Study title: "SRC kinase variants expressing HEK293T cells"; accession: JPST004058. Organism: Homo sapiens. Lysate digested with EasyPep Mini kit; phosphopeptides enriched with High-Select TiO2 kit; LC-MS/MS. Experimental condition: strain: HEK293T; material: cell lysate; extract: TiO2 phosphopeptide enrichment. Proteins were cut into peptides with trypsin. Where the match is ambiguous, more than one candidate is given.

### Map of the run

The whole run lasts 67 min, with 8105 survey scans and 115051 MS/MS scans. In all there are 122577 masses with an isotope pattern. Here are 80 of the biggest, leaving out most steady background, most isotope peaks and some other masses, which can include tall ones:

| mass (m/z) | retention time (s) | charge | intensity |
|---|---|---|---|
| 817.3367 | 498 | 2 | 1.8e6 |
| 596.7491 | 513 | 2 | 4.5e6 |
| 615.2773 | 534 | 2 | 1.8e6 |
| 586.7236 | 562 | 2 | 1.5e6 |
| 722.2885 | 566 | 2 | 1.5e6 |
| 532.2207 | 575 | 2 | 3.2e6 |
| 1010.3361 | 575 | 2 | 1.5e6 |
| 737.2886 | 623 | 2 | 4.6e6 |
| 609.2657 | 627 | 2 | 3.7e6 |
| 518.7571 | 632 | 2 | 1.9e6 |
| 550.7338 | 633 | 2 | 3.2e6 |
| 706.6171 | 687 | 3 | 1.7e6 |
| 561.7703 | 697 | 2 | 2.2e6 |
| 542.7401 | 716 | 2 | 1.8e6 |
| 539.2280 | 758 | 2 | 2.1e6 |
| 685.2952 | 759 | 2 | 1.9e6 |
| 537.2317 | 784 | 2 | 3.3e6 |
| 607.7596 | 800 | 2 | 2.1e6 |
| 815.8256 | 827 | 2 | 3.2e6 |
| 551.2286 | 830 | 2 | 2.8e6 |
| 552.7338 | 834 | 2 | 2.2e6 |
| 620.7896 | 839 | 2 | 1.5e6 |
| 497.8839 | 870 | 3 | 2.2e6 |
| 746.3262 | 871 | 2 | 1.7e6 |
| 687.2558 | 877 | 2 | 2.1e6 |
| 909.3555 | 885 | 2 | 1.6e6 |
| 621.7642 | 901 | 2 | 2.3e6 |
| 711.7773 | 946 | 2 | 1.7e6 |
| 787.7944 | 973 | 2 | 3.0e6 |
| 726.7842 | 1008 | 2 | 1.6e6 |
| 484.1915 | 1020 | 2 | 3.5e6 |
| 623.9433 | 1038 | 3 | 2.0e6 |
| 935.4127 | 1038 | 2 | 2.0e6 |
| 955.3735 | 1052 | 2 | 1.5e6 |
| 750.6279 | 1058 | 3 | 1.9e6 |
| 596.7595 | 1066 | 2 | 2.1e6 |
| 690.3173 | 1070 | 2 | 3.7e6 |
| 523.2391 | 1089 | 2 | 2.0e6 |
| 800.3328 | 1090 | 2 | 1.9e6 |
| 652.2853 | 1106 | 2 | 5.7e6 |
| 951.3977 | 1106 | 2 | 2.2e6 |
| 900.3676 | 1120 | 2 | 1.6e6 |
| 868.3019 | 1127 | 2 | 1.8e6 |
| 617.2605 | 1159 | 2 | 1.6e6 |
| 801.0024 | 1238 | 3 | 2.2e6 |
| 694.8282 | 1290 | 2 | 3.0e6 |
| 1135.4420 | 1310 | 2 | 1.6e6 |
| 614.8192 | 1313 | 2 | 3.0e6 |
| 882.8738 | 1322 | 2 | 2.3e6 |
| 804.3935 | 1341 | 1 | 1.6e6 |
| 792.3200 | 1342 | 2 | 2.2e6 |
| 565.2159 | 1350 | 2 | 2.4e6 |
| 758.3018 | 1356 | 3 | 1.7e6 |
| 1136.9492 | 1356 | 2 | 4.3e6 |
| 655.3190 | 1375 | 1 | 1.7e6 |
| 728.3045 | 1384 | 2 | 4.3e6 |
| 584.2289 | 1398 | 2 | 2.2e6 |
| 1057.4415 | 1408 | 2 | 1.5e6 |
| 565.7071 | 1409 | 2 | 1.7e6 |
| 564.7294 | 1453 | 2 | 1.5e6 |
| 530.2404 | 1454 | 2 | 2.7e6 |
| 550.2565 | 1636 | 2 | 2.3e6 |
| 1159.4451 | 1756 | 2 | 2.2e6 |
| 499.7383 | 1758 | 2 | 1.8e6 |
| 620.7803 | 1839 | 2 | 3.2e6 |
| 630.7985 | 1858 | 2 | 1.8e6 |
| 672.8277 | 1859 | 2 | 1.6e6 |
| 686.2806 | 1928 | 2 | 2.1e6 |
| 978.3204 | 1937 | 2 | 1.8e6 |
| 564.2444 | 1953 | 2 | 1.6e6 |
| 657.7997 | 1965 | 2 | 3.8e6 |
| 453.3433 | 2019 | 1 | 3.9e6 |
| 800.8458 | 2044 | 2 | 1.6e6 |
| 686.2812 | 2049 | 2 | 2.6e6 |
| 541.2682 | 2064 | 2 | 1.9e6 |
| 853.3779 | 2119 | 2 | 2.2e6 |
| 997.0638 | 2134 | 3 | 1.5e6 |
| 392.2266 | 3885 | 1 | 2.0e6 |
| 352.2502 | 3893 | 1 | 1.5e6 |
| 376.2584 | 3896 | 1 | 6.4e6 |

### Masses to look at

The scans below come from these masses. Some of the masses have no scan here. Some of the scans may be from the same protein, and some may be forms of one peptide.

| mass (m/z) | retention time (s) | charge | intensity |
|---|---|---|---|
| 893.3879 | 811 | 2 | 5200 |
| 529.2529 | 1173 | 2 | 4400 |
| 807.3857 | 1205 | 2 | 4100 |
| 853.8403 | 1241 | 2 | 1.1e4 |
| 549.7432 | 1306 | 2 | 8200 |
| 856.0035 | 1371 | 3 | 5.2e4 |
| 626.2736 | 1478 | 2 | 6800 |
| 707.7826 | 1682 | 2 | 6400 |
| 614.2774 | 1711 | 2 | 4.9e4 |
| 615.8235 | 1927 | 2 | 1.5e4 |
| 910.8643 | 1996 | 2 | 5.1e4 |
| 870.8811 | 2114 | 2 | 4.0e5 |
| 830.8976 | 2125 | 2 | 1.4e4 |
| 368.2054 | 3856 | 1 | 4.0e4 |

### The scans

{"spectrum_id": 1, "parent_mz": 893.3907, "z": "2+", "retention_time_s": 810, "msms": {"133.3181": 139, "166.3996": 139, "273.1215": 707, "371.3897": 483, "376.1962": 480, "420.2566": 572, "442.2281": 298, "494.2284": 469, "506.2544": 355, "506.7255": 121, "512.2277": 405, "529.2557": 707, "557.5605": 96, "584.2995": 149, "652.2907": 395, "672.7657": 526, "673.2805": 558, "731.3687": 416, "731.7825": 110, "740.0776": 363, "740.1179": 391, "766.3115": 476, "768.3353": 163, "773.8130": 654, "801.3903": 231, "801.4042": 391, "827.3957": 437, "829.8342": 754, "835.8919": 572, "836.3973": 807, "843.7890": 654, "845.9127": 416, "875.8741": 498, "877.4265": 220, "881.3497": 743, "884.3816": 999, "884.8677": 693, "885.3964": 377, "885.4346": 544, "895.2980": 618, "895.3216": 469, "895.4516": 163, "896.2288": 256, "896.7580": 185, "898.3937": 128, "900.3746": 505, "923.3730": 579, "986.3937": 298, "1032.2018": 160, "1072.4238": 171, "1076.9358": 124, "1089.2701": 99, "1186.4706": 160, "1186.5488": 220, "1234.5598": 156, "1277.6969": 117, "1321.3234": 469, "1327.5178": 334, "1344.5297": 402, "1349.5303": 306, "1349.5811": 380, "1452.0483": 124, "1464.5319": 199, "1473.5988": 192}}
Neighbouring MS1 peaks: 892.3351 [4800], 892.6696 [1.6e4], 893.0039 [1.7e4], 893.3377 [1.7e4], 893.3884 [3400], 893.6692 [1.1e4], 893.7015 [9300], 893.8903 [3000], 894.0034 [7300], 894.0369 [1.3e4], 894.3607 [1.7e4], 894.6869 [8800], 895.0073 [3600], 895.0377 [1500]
First choice: QIAESANSSS[Phospho]PQSSAGGK
Posterior probability: 0.30
Also possible: QIAESANSS[Phospho]SPQSSAGGK (0.05); QIAESANS[Phospho]SSPQSSAGGK (0.05)
Fragment annotation for the leading candidate: b4 (442.2281); y6 (506.2544); b5-NH3 (512.2277); b5 (529.2557); y14++ (672.7657); y8 (731.3687); y9-NH3 (881.3497); prec-H2O++ (884.3816); prec-NH3++ (884.8677); y11 (1072.4238); y12 (1186.4706); y14-NH3 (1327.5178); y14 (1344.5297); b13-H2O (1349.5303); y15 (1473.5988)

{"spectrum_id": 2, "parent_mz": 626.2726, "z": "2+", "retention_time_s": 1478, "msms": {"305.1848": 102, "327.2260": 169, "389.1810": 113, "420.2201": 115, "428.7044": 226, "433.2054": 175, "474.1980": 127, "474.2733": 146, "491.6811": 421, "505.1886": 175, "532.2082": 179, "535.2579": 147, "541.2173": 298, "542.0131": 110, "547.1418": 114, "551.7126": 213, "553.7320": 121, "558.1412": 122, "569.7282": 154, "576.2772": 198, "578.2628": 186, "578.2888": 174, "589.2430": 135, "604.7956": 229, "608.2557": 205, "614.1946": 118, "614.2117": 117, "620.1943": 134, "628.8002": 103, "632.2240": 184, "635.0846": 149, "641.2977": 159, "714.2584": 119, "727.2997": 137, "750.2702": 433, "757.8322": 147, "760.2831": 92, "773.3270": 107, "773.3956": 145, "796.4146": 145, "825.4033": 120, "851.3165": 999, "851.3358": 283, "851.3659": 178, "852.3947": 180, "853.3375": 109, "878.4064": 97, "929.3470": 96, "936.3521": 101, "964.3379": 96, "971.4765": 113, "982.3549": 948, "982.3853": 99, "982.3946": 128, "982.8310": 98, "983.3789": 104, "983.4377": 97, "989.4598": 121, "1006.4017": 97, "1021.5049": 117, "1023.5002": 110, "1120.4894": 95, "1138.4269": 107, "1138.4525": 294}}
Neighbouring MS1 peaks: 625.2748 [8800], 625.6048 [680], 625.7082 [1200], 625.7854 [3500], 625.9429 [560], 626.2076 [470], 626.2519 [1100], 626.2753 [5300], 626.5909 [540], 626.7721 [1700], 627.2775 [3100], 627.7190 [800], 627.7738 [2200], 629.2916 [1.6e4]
First choice: LGVMTY[Phospho]SDTGK
Posterior probability: 0.99
Fragment annotation: y3 (305.1848); y8++ (491.6811); y9-H2O++ (532.2082); y9++ (541.2173); internal TY[Phospho]SD (547.1418); y10++ (569.7282); b6-H2O (727.2997); y6 (750.2702); y7 (851.3165); b8-H2O (929.3470); y8-H2O (964.3379); y8 (982.3549); y10 (1138.4525)

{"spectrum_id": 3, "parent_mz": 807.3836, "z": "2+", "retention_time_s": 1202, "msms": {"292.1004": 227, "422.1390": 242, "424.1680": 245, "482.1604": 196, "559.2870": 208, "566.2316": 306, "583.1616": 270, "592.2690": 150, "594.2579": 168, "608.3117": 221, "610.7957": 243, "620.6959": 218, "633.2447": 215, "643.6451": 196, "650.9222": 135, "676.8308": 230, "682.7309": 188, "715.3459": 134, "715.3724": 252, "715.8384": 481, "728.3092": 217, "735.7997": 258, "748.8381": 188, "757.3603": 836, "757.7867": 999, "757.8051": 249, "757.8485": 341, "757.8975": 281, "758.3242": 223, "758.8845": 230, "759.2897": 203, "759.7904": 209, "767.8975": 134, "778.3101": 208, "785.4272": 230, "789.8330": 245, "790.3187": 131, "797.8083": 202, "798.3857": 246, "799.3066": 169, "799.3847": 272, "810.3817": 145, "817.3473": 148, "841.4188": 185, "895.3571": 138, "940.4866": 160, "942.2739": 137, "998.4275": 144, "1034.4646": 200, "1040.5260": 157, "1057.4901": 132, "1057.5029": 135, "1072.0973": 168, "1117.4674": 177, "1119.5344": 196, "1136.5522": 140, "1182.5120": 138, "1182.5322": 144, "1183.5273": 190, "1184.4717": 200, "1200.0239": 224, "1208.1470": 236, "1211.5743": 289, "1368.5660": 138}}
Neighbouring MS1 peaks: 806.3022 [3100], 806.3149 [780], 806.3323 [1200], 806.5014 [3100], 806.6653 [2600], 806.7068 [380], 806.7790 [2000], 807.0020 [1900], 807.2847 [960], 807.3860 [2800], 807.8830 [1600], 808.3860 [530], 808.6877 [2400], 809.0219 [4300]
First choice: SPESRPSVVY[Phospho]PSTK
Posterior probability: 0.30
Also possible: S[Phospho]PESRPSVVYPSTK (0.25)
Fragment annotation for the leading candidate: y12++ (715.3459); prec-H2O++ (798.3857); y9 (1057.5029); b10 (1182.5120)

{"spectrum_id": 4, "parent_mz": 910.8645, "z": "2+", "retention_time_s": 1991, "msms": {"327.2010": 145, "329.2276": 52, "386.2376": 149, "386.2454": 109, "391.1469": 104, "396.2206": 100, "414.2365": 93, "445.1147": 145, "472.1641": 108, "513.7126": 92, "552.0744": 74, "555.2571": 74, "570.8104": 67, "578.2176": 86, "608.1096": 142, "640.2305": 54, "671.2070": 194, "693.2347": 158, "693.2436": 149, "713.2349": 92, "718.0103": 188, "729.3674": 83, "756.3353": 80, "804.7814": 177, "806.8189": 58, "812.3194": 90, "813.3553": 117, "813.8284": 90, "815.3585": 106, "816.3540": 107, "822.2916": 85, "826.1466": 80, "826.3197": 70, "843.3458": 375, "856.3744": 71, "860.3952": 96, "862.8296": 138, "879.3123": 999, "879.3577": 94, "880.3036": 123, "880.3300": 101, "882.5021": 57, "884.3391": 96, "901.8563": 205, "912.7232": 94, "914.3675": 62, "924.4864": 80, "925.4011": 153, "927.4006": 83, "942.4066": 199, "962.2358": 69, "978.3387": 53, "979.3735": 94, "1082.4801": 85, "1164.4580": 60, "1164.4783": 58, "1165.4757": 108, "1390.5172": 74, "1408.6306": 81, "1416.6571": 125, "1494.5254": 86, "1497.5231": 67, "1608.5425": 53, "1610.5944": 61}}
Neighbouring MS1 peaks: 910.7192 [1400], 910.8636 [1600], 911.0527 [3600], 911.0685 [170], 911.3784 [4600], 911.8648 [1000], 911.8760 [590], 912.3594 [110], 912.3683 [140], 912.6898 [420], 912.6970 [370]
First choice: VLNSY[Phospho]WVGEDSTY[Phospho]K
Posterior probability: 0.98
Fragment annotation: b3 (327.2010); a4 (386.2376); b4-H2O (396.2206); b4 (414.2365); y4 (578.2176); b5-NH3 (640.2305); y5 (693.2436); y12++ (804.7814); y6 (822.2916); b6-NH3 (826.3197); b6 (843.3458); y7 (879.3123); prec-H2O++ (901.8563); b7-NH3 (925.4011); b7 (942.4066); y9 (1164.4580); y11 (1494.5254); y12 (1608.5425)

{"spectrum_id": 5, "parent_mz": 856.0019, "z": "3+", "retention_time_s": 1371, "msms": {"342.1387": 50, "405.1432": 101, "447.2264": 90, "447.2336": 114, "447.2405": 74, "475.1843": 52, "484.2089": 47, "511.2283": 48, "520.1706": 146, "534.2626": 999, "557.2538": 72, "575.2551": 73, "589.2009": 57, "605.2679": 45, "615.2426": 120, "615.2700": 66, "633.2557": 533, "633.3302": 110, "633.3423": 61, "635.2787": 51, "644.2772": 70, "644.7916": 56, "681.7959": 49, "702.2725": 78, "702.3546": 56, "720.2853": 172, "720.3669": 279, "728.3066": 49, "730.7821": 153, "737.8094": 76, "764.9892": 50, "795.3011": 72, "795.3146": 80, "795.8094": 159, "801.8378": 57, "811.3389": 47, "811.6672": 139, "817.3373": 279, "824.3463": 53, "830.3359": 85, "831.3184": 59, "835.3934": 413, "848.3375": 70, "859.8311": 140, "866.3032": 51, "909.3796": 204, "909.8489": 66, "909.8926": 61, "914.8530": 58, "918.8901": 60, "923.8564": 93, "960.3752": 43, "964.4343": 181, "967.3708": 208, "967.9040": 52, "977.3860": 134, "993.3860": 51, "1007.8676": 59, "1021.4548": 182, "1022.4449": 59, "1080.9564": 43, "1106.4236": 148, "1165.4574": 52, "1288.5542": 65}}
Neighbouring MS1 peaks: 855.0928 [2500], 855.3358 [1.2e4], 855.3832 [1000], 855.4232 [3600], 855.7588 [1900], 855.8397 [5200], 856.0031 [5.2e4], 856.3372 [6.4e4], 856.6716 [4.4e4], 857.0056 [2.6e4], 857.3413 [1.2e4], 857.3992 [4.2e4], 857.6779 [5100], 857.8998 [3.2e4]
First choice: GTMDDISQEEGSS[Phospho]QGEDSVSGSQR
Posterior probability: 0.50
Also possible: GTMDDISQEEGS[Phospho]SQGEDSVSGSQR (0.50)
Fragment annotation for the leading candidate: b4 (405.1432); y4 (447.2336); internal MDDI (475.1843); y10++ (511.2283); b5 (520.1706); y5 (534.2626); y11++ (575.2551); b6-H2O (615.2426); b6 (633.2557); y6 (633.3302); y14-H3PO4++ (681.7959); y13++ (702.2725); y7-H2O (702.3546); b7 (720.2853); y7 (720.3669); y14++ (730.7821); y15++ (795.3011); b8-H2O (830.3359); b8-NH3 (831.3184); y8 (835.3934); b8 (848.3375); y16++ (859.8311); y17-H2O++ (914.8530); y17++ (923.8564); b9-NH3 (960.3752); y9 (964.4343); y18++ (967.3708); b9 (977.3860); y10 (1021.4548); b10 (1106.4236)

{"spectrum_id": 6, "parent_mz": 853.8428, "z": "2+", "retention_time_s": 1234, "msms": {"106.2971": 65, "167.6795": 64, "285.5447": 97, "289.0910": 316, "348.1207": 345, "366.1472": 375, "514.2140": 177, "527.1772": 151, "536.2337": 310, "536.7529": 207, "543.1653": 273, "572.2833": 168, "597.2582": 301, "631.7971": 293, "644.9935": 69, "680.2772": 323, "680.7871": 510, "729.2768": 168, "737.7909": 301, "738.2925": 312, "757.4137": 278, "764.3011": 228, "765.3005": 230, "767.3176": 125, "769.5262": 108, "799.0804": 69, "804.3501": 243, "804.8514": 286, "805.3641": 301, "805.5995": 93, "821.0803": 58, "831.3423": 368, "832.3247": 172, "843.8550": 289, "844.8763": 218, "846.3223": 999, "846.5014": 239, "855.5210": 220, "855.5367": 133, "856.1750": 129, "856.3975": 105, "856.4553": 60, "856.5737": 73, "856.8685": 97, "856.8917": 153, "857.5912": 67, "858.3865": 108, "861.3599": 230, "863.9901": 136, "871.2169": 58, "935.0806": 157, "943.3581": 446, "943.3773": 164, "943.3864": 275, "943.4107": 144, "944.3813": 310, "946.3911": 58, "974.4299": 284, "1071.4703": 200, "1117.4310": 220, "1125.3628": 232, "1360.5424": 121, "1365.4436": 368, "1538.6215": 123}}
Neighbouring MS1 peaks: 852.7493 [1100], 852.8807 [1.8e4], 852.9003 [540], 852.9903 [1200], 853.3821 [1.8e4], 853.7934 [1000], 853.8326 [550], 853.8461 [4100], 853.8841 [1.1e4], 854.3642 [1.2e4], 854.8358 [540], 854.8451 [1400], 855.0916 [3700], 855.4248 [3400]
First choice: TMDAGC[Carbamidomethyl]KPY[Phospho]MAPER
Posterior probability: 0.90
Fragment annotation: b3 (348.1207); y8++ (536.2337); internal PY[Phospho]MA (543.1653); y11++ (680.2772); y12-NH3++ (729.2768); y12++ (737.7909); y12++ M+1 (738.2925); b7 (764.3011); prec-H3PO4++ (804.8514); y6 (846.3223); b8 (861.3599); y7 (943.3773); y8 (1071.4703)

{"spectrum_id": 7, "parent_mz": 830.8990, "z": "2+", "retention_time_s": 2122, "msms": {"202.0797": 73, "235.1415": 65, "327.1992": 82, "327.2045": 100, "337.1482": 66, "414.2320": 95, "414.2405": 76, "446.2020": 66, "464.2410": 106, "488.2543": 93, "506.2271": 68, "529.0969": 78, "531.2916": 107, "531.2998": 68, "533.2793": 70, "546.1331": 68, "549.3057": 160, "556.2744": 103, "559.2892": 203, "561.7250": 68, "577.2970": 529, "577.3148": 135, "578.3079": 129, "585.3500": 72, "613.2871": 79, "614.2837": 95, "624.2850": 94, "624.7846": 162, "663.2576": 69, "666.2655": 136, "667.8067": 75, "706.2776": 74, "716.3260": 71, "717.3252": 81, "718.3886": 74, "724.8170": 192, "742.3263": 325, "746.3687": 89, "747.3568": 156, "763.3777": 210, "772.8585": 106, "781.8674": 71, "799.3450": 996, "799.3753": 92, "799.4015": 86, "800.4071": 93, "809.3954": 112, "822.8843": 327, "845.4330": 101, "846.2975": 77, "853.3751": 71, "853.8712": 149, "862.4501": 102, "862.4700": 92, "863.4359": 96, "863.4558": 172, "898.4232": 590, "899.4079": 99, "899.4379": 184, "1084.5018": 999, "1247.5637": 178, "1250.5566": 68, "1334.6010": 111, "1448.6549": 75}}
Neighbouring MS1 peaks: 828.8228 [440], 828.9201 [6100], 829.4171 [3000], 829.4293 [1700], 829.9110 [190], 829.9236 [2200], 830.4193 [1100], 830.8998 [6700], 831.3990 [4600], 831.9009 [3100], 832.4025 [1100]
Compared with scan 4, this peptide measures about 159.93 Da lighter. The peaks in common include scan 4's b3 and b4. Moved by the same mass, divided by the ion's charge: that scan's y11 to 1334.6010, y12++ to 724.8170.
First choice: VLNSYWVGEDSTYK
Posterior probability: 0.99
Fragment annotation: b3 (327.2045); b4 (414.2320); a5 (549.3057); b5-H2O (559.2892); b5 (577.2970); y5 (613.2871); y10++ (624.2850); y11++ (667.8067); y12++ (724.8170); y6 (742.3263); b6 (763.3777); y13-NH3++ (772.8585); y7 (799.3450); b7-NH3 (845.4330); b7 (862.4501); y8 (898.4232); y9 (1084.5018); y10 (1247.5637); b11 (1250.5566); y11 (1334.6010); y12 (1448.6549)

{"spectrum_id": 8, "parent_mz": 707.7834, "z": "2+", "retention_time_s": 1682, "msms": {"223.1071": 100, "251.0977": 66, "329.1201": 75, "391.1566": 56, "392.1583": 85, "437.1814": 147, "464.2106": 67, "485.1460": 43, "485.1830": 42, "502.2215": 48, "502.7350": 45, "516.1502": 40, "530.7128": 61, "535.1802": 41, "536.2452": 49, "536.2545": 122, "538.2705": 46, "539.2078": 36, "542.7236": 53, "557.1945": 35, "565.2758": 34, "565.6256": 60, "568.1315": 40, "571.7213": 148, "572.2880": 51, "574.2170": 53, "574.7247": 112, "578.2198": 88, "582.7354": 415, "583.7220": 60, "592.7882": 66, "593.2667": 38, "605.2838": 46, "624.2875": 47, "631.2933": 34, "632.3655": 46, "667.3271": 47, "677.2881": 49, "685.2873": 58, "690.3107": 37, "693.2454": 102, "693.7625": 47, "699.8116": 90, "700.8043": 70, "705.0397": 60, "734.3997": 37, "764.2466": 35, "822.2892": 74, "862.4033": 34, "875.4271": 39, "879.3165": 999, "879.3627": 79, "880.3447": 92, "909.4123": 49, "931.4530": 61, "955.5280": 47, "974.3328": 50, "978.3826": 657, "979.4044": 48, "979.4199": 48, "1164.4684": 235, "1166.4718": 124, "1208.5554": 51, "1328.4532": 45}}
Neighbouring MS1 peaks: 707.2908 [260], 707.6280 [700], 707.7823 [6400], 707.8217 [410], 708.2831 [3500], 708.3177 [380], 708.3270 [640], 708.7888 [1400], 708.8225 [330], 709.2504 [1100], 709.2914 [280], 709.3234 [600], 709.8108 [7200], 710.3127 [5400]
Compared with scan 4, this peptide measures about 406.16 Da lighter. Shared peaks include that scan's y4, y5, y6, y7 and y9. Shifted by that mass: that scan's b6 to 437.1814 (b3 here), b7 to 536.2545 (b4 here).
First choice: SYWVGEDSTY[Phospho]K
Posterior probability: 0.99
Fragment annotation: a2 (223.1071); b2 (251.0977); b3 (437.1814); b4 (536.2545); a5 (565.2758); y9-NH3++ (574.2170); y4 (578.2198); y9++ (582.7354); b5 (593.2667); y5 (693.2454); y6 (822.2892); y7 (879.3165); y8 (978.3826); y9 (1164.4684)

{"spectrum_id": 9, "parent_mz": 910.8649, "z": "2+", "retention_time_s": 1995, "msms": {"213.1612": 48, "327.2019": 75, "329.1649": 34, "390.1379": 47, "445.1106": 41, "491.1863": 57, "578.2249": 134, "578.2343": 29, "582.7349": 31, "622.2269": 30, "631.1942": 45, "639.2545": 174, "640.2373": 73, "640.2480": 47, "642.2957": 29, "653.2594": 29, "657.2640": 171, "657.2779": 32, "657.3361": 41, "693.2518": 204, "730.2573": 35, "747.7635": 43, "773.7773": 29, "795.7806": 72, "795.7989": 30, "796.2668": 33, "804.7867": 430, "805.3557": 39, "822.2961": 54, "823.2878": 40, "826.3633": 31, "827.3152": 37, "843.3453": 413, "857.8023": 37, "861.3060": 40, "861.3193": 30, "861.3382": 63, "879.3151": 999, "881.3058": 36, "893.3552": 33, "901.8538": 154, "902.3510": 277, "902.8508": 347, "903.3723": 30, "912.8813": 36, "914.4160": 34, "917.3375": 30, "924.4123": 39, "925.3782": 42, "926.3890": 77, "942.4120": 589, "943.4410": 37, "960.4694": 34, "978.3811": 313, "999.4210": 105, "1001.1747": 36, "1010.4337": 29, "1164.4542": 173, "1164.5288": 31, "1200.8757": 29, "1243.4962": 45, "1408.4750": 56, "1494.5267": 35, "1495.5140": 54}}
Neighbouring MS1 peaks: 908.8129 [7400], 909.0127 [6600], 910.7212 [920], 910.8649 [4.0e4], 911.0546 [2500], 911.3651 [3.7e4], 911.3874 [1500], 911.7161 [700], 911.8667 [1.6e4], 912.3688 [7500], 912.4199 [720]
The same precursor as scan 4 and at about the same time. Recurring here: scan 4's b7, y4, y5, y6, y7, y9, y11 and y12++.
First choice: VLNSY[Phospho]WVGEDSTY[Phospho]K
Posterior probability: 0.99
Fragment annotation: b2 (213.1612); b3 (327.2019); y2 (390.1379); internal NSY[Phospho] (445.1106); y3 (491.1863); y4 (578.2249); y9++ (582.7349); internal NSY[Phospho]W (631.1942); b5-H2O (639.2545); b5-NH3 (640.2373); b5 (657.2640); y5 (693.2518); y11++ (747.7635); y12-H2O++ (795.7806); y12-NH3++ (796.2668); y12++ (804.7867); y6 (822.2961); b6 (843.3453); y7-H2O (861.3060); y13++ (861.3193); y7 (879.3151); prec-H2O++ (901.8538); prec-NH3++ (902.3510); prec-NH3++ M+1 (902.8508); a7 (914.4160); b7-H2O (924.4123); b7-NH3 (925.3782); b7 (942.4120); y8 (978.3811); b8 (999.4210); y9 (1164.4542); b10 (1243.4962); y11 (1494.5267)

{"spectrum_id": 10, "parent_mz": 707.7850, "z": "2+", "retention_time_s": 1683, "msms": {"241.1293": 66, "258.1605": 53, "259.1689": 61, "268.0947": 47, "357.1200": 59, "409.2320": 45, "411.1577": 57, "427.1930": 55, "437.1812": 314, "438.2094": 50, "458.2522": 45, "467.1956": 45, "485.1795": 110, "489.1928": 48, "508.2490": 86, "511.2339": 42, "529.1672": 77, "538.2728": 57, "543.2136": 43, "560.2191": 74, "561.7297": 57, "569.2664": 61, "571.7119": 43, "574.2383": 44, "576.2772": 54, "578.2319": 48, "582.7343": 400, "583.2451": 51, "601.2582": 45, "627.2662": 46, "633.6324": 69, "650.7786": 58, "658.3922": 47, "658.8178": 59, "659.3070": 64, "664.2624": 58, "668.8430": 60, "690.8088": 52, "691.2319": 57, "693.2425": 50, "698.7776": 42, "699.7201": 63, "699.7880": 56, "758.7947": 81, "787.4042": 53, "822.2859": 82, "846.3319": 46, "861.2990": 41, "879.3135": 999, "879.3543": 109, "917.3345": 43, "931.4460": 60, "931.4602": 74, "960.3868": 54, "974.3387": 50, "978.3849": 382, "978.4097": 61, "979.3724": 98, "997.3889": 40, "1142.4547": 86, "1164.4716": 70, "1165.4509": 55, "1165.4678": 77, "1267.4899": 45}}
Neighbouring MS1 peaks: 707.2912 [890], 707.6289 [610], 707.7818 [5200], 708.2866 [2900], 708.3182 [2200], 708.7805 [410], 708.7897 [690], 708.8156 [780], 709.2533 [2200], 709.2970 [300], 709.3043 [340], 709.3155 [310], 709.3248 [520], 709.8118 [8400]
The same precursor as scan 8 and at about the same time. Shared peaks include scan 8's b3, y4, y5, y6, y7, y8, y9 and y9++.
First choice: SYWVGEDSTY[Phospho]K
Posterior probability: 0.99
Fragment annotation: b3 (437.1812); y4-H2O (560.2191); y4 (578.2319); y9++ (582.7343); y10++ (664.2624); y5 (693.2425); prec-H2O++ (698.7776); y6 (822.2859); y7-H2O (861.2990); y7 (879.3135); y8-H2O (960.3868); y8 (978.3849); y9 (1164.4716); y9 M+1 (1165.4678)

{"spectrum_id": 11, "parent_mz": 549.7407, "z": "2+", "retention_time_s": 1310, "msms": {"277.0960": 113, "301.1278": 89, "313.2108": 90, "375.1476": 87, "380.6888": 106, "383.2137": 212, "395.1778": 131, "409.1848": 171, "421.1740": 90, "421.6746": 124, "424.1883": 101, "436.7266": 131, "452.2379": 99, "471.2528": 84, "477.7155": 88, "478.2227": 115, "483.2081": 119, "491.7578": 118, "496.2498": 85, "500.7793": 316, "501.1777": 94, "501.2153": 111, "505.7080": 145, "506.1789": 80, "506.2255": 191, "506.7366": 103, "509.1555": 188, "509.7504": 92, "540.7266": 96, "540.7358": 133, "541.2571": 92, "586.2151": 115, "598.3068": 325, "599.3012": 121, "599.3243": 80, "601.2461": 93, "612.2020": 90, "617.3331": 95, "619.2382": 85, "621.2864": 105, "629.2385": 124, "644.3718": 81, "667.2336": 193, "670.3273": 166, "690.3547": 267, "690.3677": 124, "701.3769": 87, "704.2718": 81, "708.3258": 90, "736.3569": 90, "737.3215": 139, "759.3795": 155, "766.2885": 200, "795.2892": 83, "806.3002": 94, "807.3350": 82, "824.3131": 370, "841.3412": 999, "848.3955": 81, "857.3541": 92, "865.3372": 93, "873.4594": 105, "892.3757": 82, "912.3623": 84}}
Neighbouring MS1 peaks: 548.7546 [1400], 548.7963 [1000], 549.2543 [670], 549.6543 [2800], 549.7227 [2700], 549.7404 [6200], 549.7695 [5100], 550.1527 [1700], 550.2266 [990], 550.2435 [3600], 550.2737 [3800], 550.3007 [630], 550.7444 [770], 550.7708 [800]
First choice: SGLY[Phospho]QHWK
Posterior probability: 0.99
Fragment annotation: y5++ (421.1740); y3-H2O (452.2379); y6++ (477.7155); b4 (501.1777); y7++ (506.2255); internal Y[Phospho]QH (509.1555); prec-H2O++ (540.7358); y4 (598.3068); b5-NH3 (612.2020); b5 (629.2385); b6 (766.2885); y5-NH3 (824.3131); y5 (841.3412)

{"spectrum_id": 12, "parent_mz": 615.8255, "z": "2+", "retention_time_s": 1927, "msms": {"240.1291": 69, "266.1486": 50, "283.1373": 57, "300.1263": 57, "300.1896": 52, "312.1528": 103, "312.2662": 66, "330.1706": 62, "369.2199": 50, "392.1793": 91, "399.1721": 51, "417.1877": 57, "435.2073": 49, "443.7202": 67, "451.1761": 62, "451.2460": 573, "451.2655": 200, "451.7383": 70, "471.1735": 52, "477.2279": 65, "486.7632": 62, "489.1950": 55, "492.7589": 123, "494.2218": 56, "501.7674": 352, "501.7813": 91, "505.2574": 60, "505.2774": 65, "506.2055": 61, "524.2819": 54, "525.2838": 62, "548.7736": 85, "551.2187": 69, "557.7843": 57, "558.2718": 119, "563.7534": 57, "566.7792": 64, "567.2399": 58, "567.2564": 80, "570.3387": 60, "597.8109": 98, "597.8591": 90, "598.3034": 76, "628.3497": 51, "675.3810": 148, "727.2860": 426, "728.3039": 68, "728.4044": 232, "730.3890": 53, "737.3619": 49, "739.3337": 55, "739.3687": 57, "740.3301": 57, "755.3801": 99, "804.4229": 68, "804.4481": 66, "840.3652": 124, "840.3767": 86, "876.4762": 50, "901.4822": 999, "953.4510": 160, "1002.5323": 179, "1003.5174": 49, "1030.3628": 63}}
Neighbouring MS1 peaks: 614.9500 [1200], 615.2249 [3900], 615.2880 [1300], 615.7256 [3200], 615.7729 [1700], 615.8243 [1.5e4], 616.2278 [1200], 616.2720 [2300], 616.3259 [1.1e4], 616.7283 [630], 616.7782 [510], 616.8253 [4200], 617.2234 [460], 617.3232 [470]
First choice: EVTPEGLQMVK
Posterior probability: 0.99
Fragment annotation: b3-H2O (312.1528); b3 (330.1706); y8++ (451.2460); y9-H2O++ (492.7589); y9++ (501.7674); y4 (505.2774); y6 (675.3810); y7 (804.4229); y8 (901.4822); y9 (1002.5323)

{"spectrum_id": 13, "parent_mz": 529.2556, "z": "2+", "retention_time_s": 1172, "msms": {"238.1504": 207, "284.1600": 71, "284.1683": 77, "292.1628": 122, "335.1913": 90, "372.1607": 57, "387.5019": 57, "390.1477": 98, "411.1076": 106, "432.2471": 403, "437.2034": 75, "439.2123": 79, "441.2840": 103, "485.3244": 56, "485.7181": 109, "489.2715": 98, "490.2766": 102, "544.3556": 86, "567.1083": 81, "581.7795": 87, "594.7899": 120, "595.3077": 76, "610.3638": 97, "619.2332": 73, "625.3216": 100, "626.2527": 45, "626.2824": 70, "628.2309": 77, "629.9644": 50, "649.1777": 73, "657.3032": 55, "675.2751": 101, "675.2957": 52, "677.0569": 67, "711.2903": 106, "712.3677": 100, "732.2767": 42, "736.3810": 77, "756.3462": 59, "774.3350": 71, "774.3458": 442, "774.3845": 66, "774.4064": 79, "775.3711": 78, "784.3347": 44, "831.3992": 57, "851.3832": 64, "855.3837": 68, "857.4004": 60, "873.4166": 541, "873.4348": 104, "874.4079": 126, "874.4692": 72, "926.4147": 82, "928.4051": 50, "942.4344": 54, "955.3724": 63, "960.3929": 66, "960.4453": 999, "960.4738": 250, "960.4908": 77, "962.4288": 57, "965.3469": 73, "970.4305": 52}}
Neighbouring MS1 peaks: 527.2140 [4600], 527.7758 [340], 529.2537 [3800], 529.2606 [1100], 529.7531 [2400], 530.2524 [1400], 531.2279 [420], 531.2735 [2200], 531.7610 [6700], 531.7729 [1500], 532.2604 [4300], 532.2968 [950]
First choice: PSVVY[Phospho]PSTK
Posterior probability: 0.99
Fragment annotation: b3 (284.1600); y3 (335.1913); y4 (432.2471); y7++ (437.2034); b5 (626.2527); y5 (675.2751); y6-H2O (756.3462); y6 (774.3458); y7 (873.4166); y8-H2O (942.4344); y8 (960.4453)

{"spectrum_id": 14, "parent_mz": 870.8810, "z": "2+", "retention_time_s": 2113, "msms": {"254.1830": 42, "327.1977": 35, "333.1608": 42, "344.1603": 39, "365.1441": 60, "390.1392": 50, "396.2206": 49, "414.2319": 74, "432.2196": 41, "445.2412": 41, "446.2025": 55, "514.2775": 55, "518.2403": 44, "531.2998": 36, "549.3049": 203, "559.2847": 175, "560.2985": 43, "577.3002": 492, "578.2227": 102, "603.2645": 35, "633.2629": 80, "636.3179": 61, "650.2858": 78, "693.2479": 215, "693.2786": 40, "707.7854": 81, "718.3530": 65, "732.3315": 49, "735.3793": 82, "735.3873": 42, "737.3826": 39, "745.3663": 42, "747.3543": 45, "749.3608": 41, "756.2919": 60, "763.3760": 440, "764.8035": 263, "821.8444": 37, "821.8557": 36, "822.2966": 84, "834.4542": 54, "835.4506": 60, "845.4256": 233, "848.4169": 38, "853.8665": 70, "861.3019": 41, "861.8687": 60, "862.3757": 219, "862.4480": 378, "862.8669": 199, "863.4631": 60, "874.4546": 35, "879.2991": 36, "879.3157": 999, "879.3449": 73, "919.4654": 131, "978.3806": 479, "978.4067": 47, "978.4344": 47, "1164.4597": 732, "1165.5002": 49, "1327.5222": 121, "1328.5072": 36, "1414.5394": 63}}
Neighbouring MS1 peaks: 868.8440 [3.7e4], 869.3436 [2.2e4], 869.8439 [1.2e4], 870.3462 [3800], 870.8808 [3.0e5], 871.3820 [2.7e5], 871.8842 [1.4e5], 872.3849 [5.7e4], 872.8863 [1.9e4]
Compared with scan 4, this peptide measures about 79.97 Da lighter. Recurring here: scan 4's b3, b4, y4, y5, y6, y7 and y9. Shifted by that mass, divided by the ion's charge: that scan's b6 to 763.3760, b7 to 862.4480, y11 to 1414.5394, y12++ to 764.8035.
First choice: VLNSYWVGEDSTY[Phospho]K
Posterior probability: 0.99
Fragment annotation: b3 (327.1977); internal NSY (365.1441); y2 (390.1392); b4-H2O (396.2206); b4 (414.2319); a5 (549.3049); b5-H2O (559.2847); b5 (577.3002); y4 (578.2227); y5 (693.2479); y11++ (707.7854); a6 (735.3793); b6-H2O (745.3663); y12-NH3++ (756.2919); b6 (763.3760); y12++ (764.8035); y6 (822.2966); a7 (834.4542); b7-NH3 (845.4256); y7-H2O (861.3019); prec-H2O++ (861.8687); prec-NH3++ (862.3757); b7 (862.4480); y7 (879.3157); b8 (919.4654); y8 (978.3806); y9 (1164.4597); y10 (1327.5222); y11 (1414.5394)

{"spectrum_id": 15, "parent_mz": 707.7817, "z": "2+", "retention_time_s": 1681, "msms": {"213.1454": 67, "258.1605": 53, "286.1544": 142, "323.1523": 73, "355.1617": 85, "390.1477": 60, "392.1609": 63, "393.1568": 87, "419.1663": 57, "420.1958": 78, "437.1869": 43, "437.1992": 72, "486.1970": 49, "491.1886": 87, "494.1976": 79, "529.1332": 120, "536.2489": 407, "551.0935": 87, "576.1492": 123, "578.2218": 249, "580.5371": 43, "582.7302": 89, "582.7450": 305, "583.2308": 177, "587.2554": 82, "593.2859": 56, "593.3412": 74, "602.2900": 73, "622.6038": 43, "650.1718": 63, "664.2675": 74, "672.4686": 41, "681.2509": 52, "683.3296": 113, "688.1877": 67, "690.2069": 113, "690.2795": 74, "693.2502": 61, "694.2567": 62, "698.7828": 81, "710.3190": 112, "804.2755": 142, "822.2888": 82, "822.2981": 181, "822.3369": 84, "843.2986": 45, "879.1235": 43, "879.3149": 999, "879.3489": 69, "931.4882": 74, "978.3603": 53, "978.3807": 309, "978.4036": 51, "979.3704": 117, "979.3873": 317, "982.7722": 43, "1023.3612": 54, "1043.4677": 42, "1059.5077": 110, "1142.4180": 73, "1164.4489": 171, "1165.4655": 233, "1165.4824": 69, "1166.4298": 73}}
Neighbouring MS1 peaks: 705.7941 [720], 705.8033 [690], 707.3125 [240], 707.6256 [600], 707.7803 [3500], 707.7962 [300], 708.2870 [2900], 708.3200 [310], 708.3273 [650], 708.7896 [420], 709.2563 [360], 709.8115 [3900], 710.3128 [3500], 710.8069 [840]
The same precursor as scan 8 and at about the same time. The peaks in common include that scan's b4, y4, y5, y6, y7, y8, y9 and y9++.
First choice: SYWVGEDSTY[Phospho]K
Posterior probability: 0.99
Fragment annotation: y2 (390.1477); b3-H2O (419.1663); b3 (437.1869); y3 (491.1886); b4 (536.2489); y4 (578.2218); y9++ (582.7302); y10++ (664.2675); y5 (693.2502); prec-H2O++ (698.7828); y6-H2O (804.2755); y6 (822.2888); y7 (879.3149); y8 (978.3807); y8 M+1 (979.3873); y9 (1164.4489)

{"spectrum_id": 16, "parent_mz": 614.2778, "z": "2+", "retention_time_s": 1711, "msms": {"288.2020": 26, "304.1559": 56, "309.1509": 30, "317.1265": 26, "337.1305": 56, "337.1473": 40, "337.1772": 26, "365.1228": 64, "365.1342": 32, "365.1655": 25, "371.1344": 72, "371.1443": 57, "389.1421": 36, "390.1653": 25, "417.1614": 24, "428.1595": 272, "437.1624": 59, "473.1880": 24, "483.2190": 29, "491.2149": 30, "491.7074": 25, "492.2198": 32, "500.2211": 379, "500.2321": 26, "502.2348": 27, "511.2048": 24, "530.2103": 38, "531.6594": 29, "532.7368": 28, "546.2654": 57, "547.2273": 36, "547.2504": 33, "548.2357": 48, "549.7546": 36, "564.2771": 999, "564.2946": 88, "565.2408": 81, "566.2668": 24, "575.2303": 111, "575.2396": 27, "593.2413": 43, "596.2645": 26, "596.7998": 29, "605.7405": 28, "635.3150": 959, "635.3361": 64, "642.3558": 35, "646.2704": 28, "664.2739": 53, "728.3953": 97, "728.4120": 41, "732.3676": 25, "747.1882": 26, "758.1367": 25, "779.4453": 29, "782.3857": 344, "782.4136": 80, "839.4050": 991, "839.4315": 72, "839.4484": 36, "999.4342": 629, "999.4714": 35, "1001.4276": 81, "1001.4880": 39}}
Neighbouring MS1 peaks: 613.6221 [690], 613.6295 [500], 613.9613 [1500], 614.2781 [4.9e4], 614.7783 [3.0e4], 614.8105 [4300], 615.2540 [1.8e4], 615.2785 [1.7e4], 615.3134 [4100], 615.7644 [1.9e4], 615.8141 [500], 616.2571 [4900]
First choice: EVC[Carbamidomethyl]GFAPYER
Posterior probability: 0.99
Fragment annotation: internal VC[Carbamidomethyl]G (317.1265); b3-H2O (371.1344); internal PYE (390.1653); b4-H2O (428.1595); y8-H2O++ (491.2149); y8-NH3++ (491.7074); y8++ (500.2211); y4-H2O (546.2654); y4-NH3 (547.2504); y9++ (549.7546); y4 (564.2771); a5 (565.2408); b5-H2O (575.2303); b5 (593.2413); y5 (635.3150); b6-H2O (646.2704); b6 (664.2739); y6 (782.3857); y7 (839.4050); y8 (999.4342)

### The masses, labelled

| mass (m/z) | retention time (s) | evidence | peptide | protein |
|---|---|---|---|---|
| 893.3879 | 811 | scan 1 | QIAESANSSS[Phospho]PQSSAGGK (only a guess) | HELZ, if the peptide is right |
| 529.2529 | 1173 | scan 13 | PSVVY[Phospho]PSTK | HELZ |
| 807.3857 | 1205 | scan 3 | SPESRPSVVY[Phospho]PSTK (only a guess) | HELZ, if the peptide is right |
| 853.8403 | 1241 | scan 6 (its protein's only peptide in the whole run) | TMDAGC[Carbamidomethyl]KPY[Phospho]MAPER | MAP2K3 (rests on one peptide) |
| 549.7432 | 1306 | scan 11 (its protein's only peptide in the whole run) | SGLY[Phospho]QHWK | ZNF584 (rests on one peptide) |
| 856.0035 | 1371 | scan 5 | GTMDDISQEEGSS[Phospho]QGEDSVSGSQR (site uncertain) | SMC1A |
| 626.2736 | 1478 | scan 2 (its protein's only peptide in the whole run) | LGVMTY[Phospho]SDTGK | YME1L1 (rests on one peptide) |
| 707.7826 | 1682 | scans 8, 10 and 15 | SYWVGEDSTY[Phospho]K | RPL15 |
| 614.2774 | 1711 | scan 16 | EVC[Carbamidomethyl]GFAPYER | RPL36 |
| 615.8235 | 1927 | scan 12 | EVTPEGLQMVK | PAICS |
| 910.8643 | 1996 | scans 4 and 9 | VLNSY[Phospho]WVGEDSTY[Phospho]K | RPL15 |
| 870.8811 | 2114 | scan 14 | VLNSYWVGEDSTY[Phospho]K | RPL15 |
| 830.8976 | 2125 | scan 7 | VLNSYWVGEDSTYK | RPL15 |
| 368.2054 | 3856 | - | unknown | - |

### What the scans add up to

- Scans 4, 7, 8, 9, 10, 14 and 15: 2 peptides of Large ribosomal subunit protein eL15 (RPL15, P61313). These scans cover residues 115-128 of its 204 residues.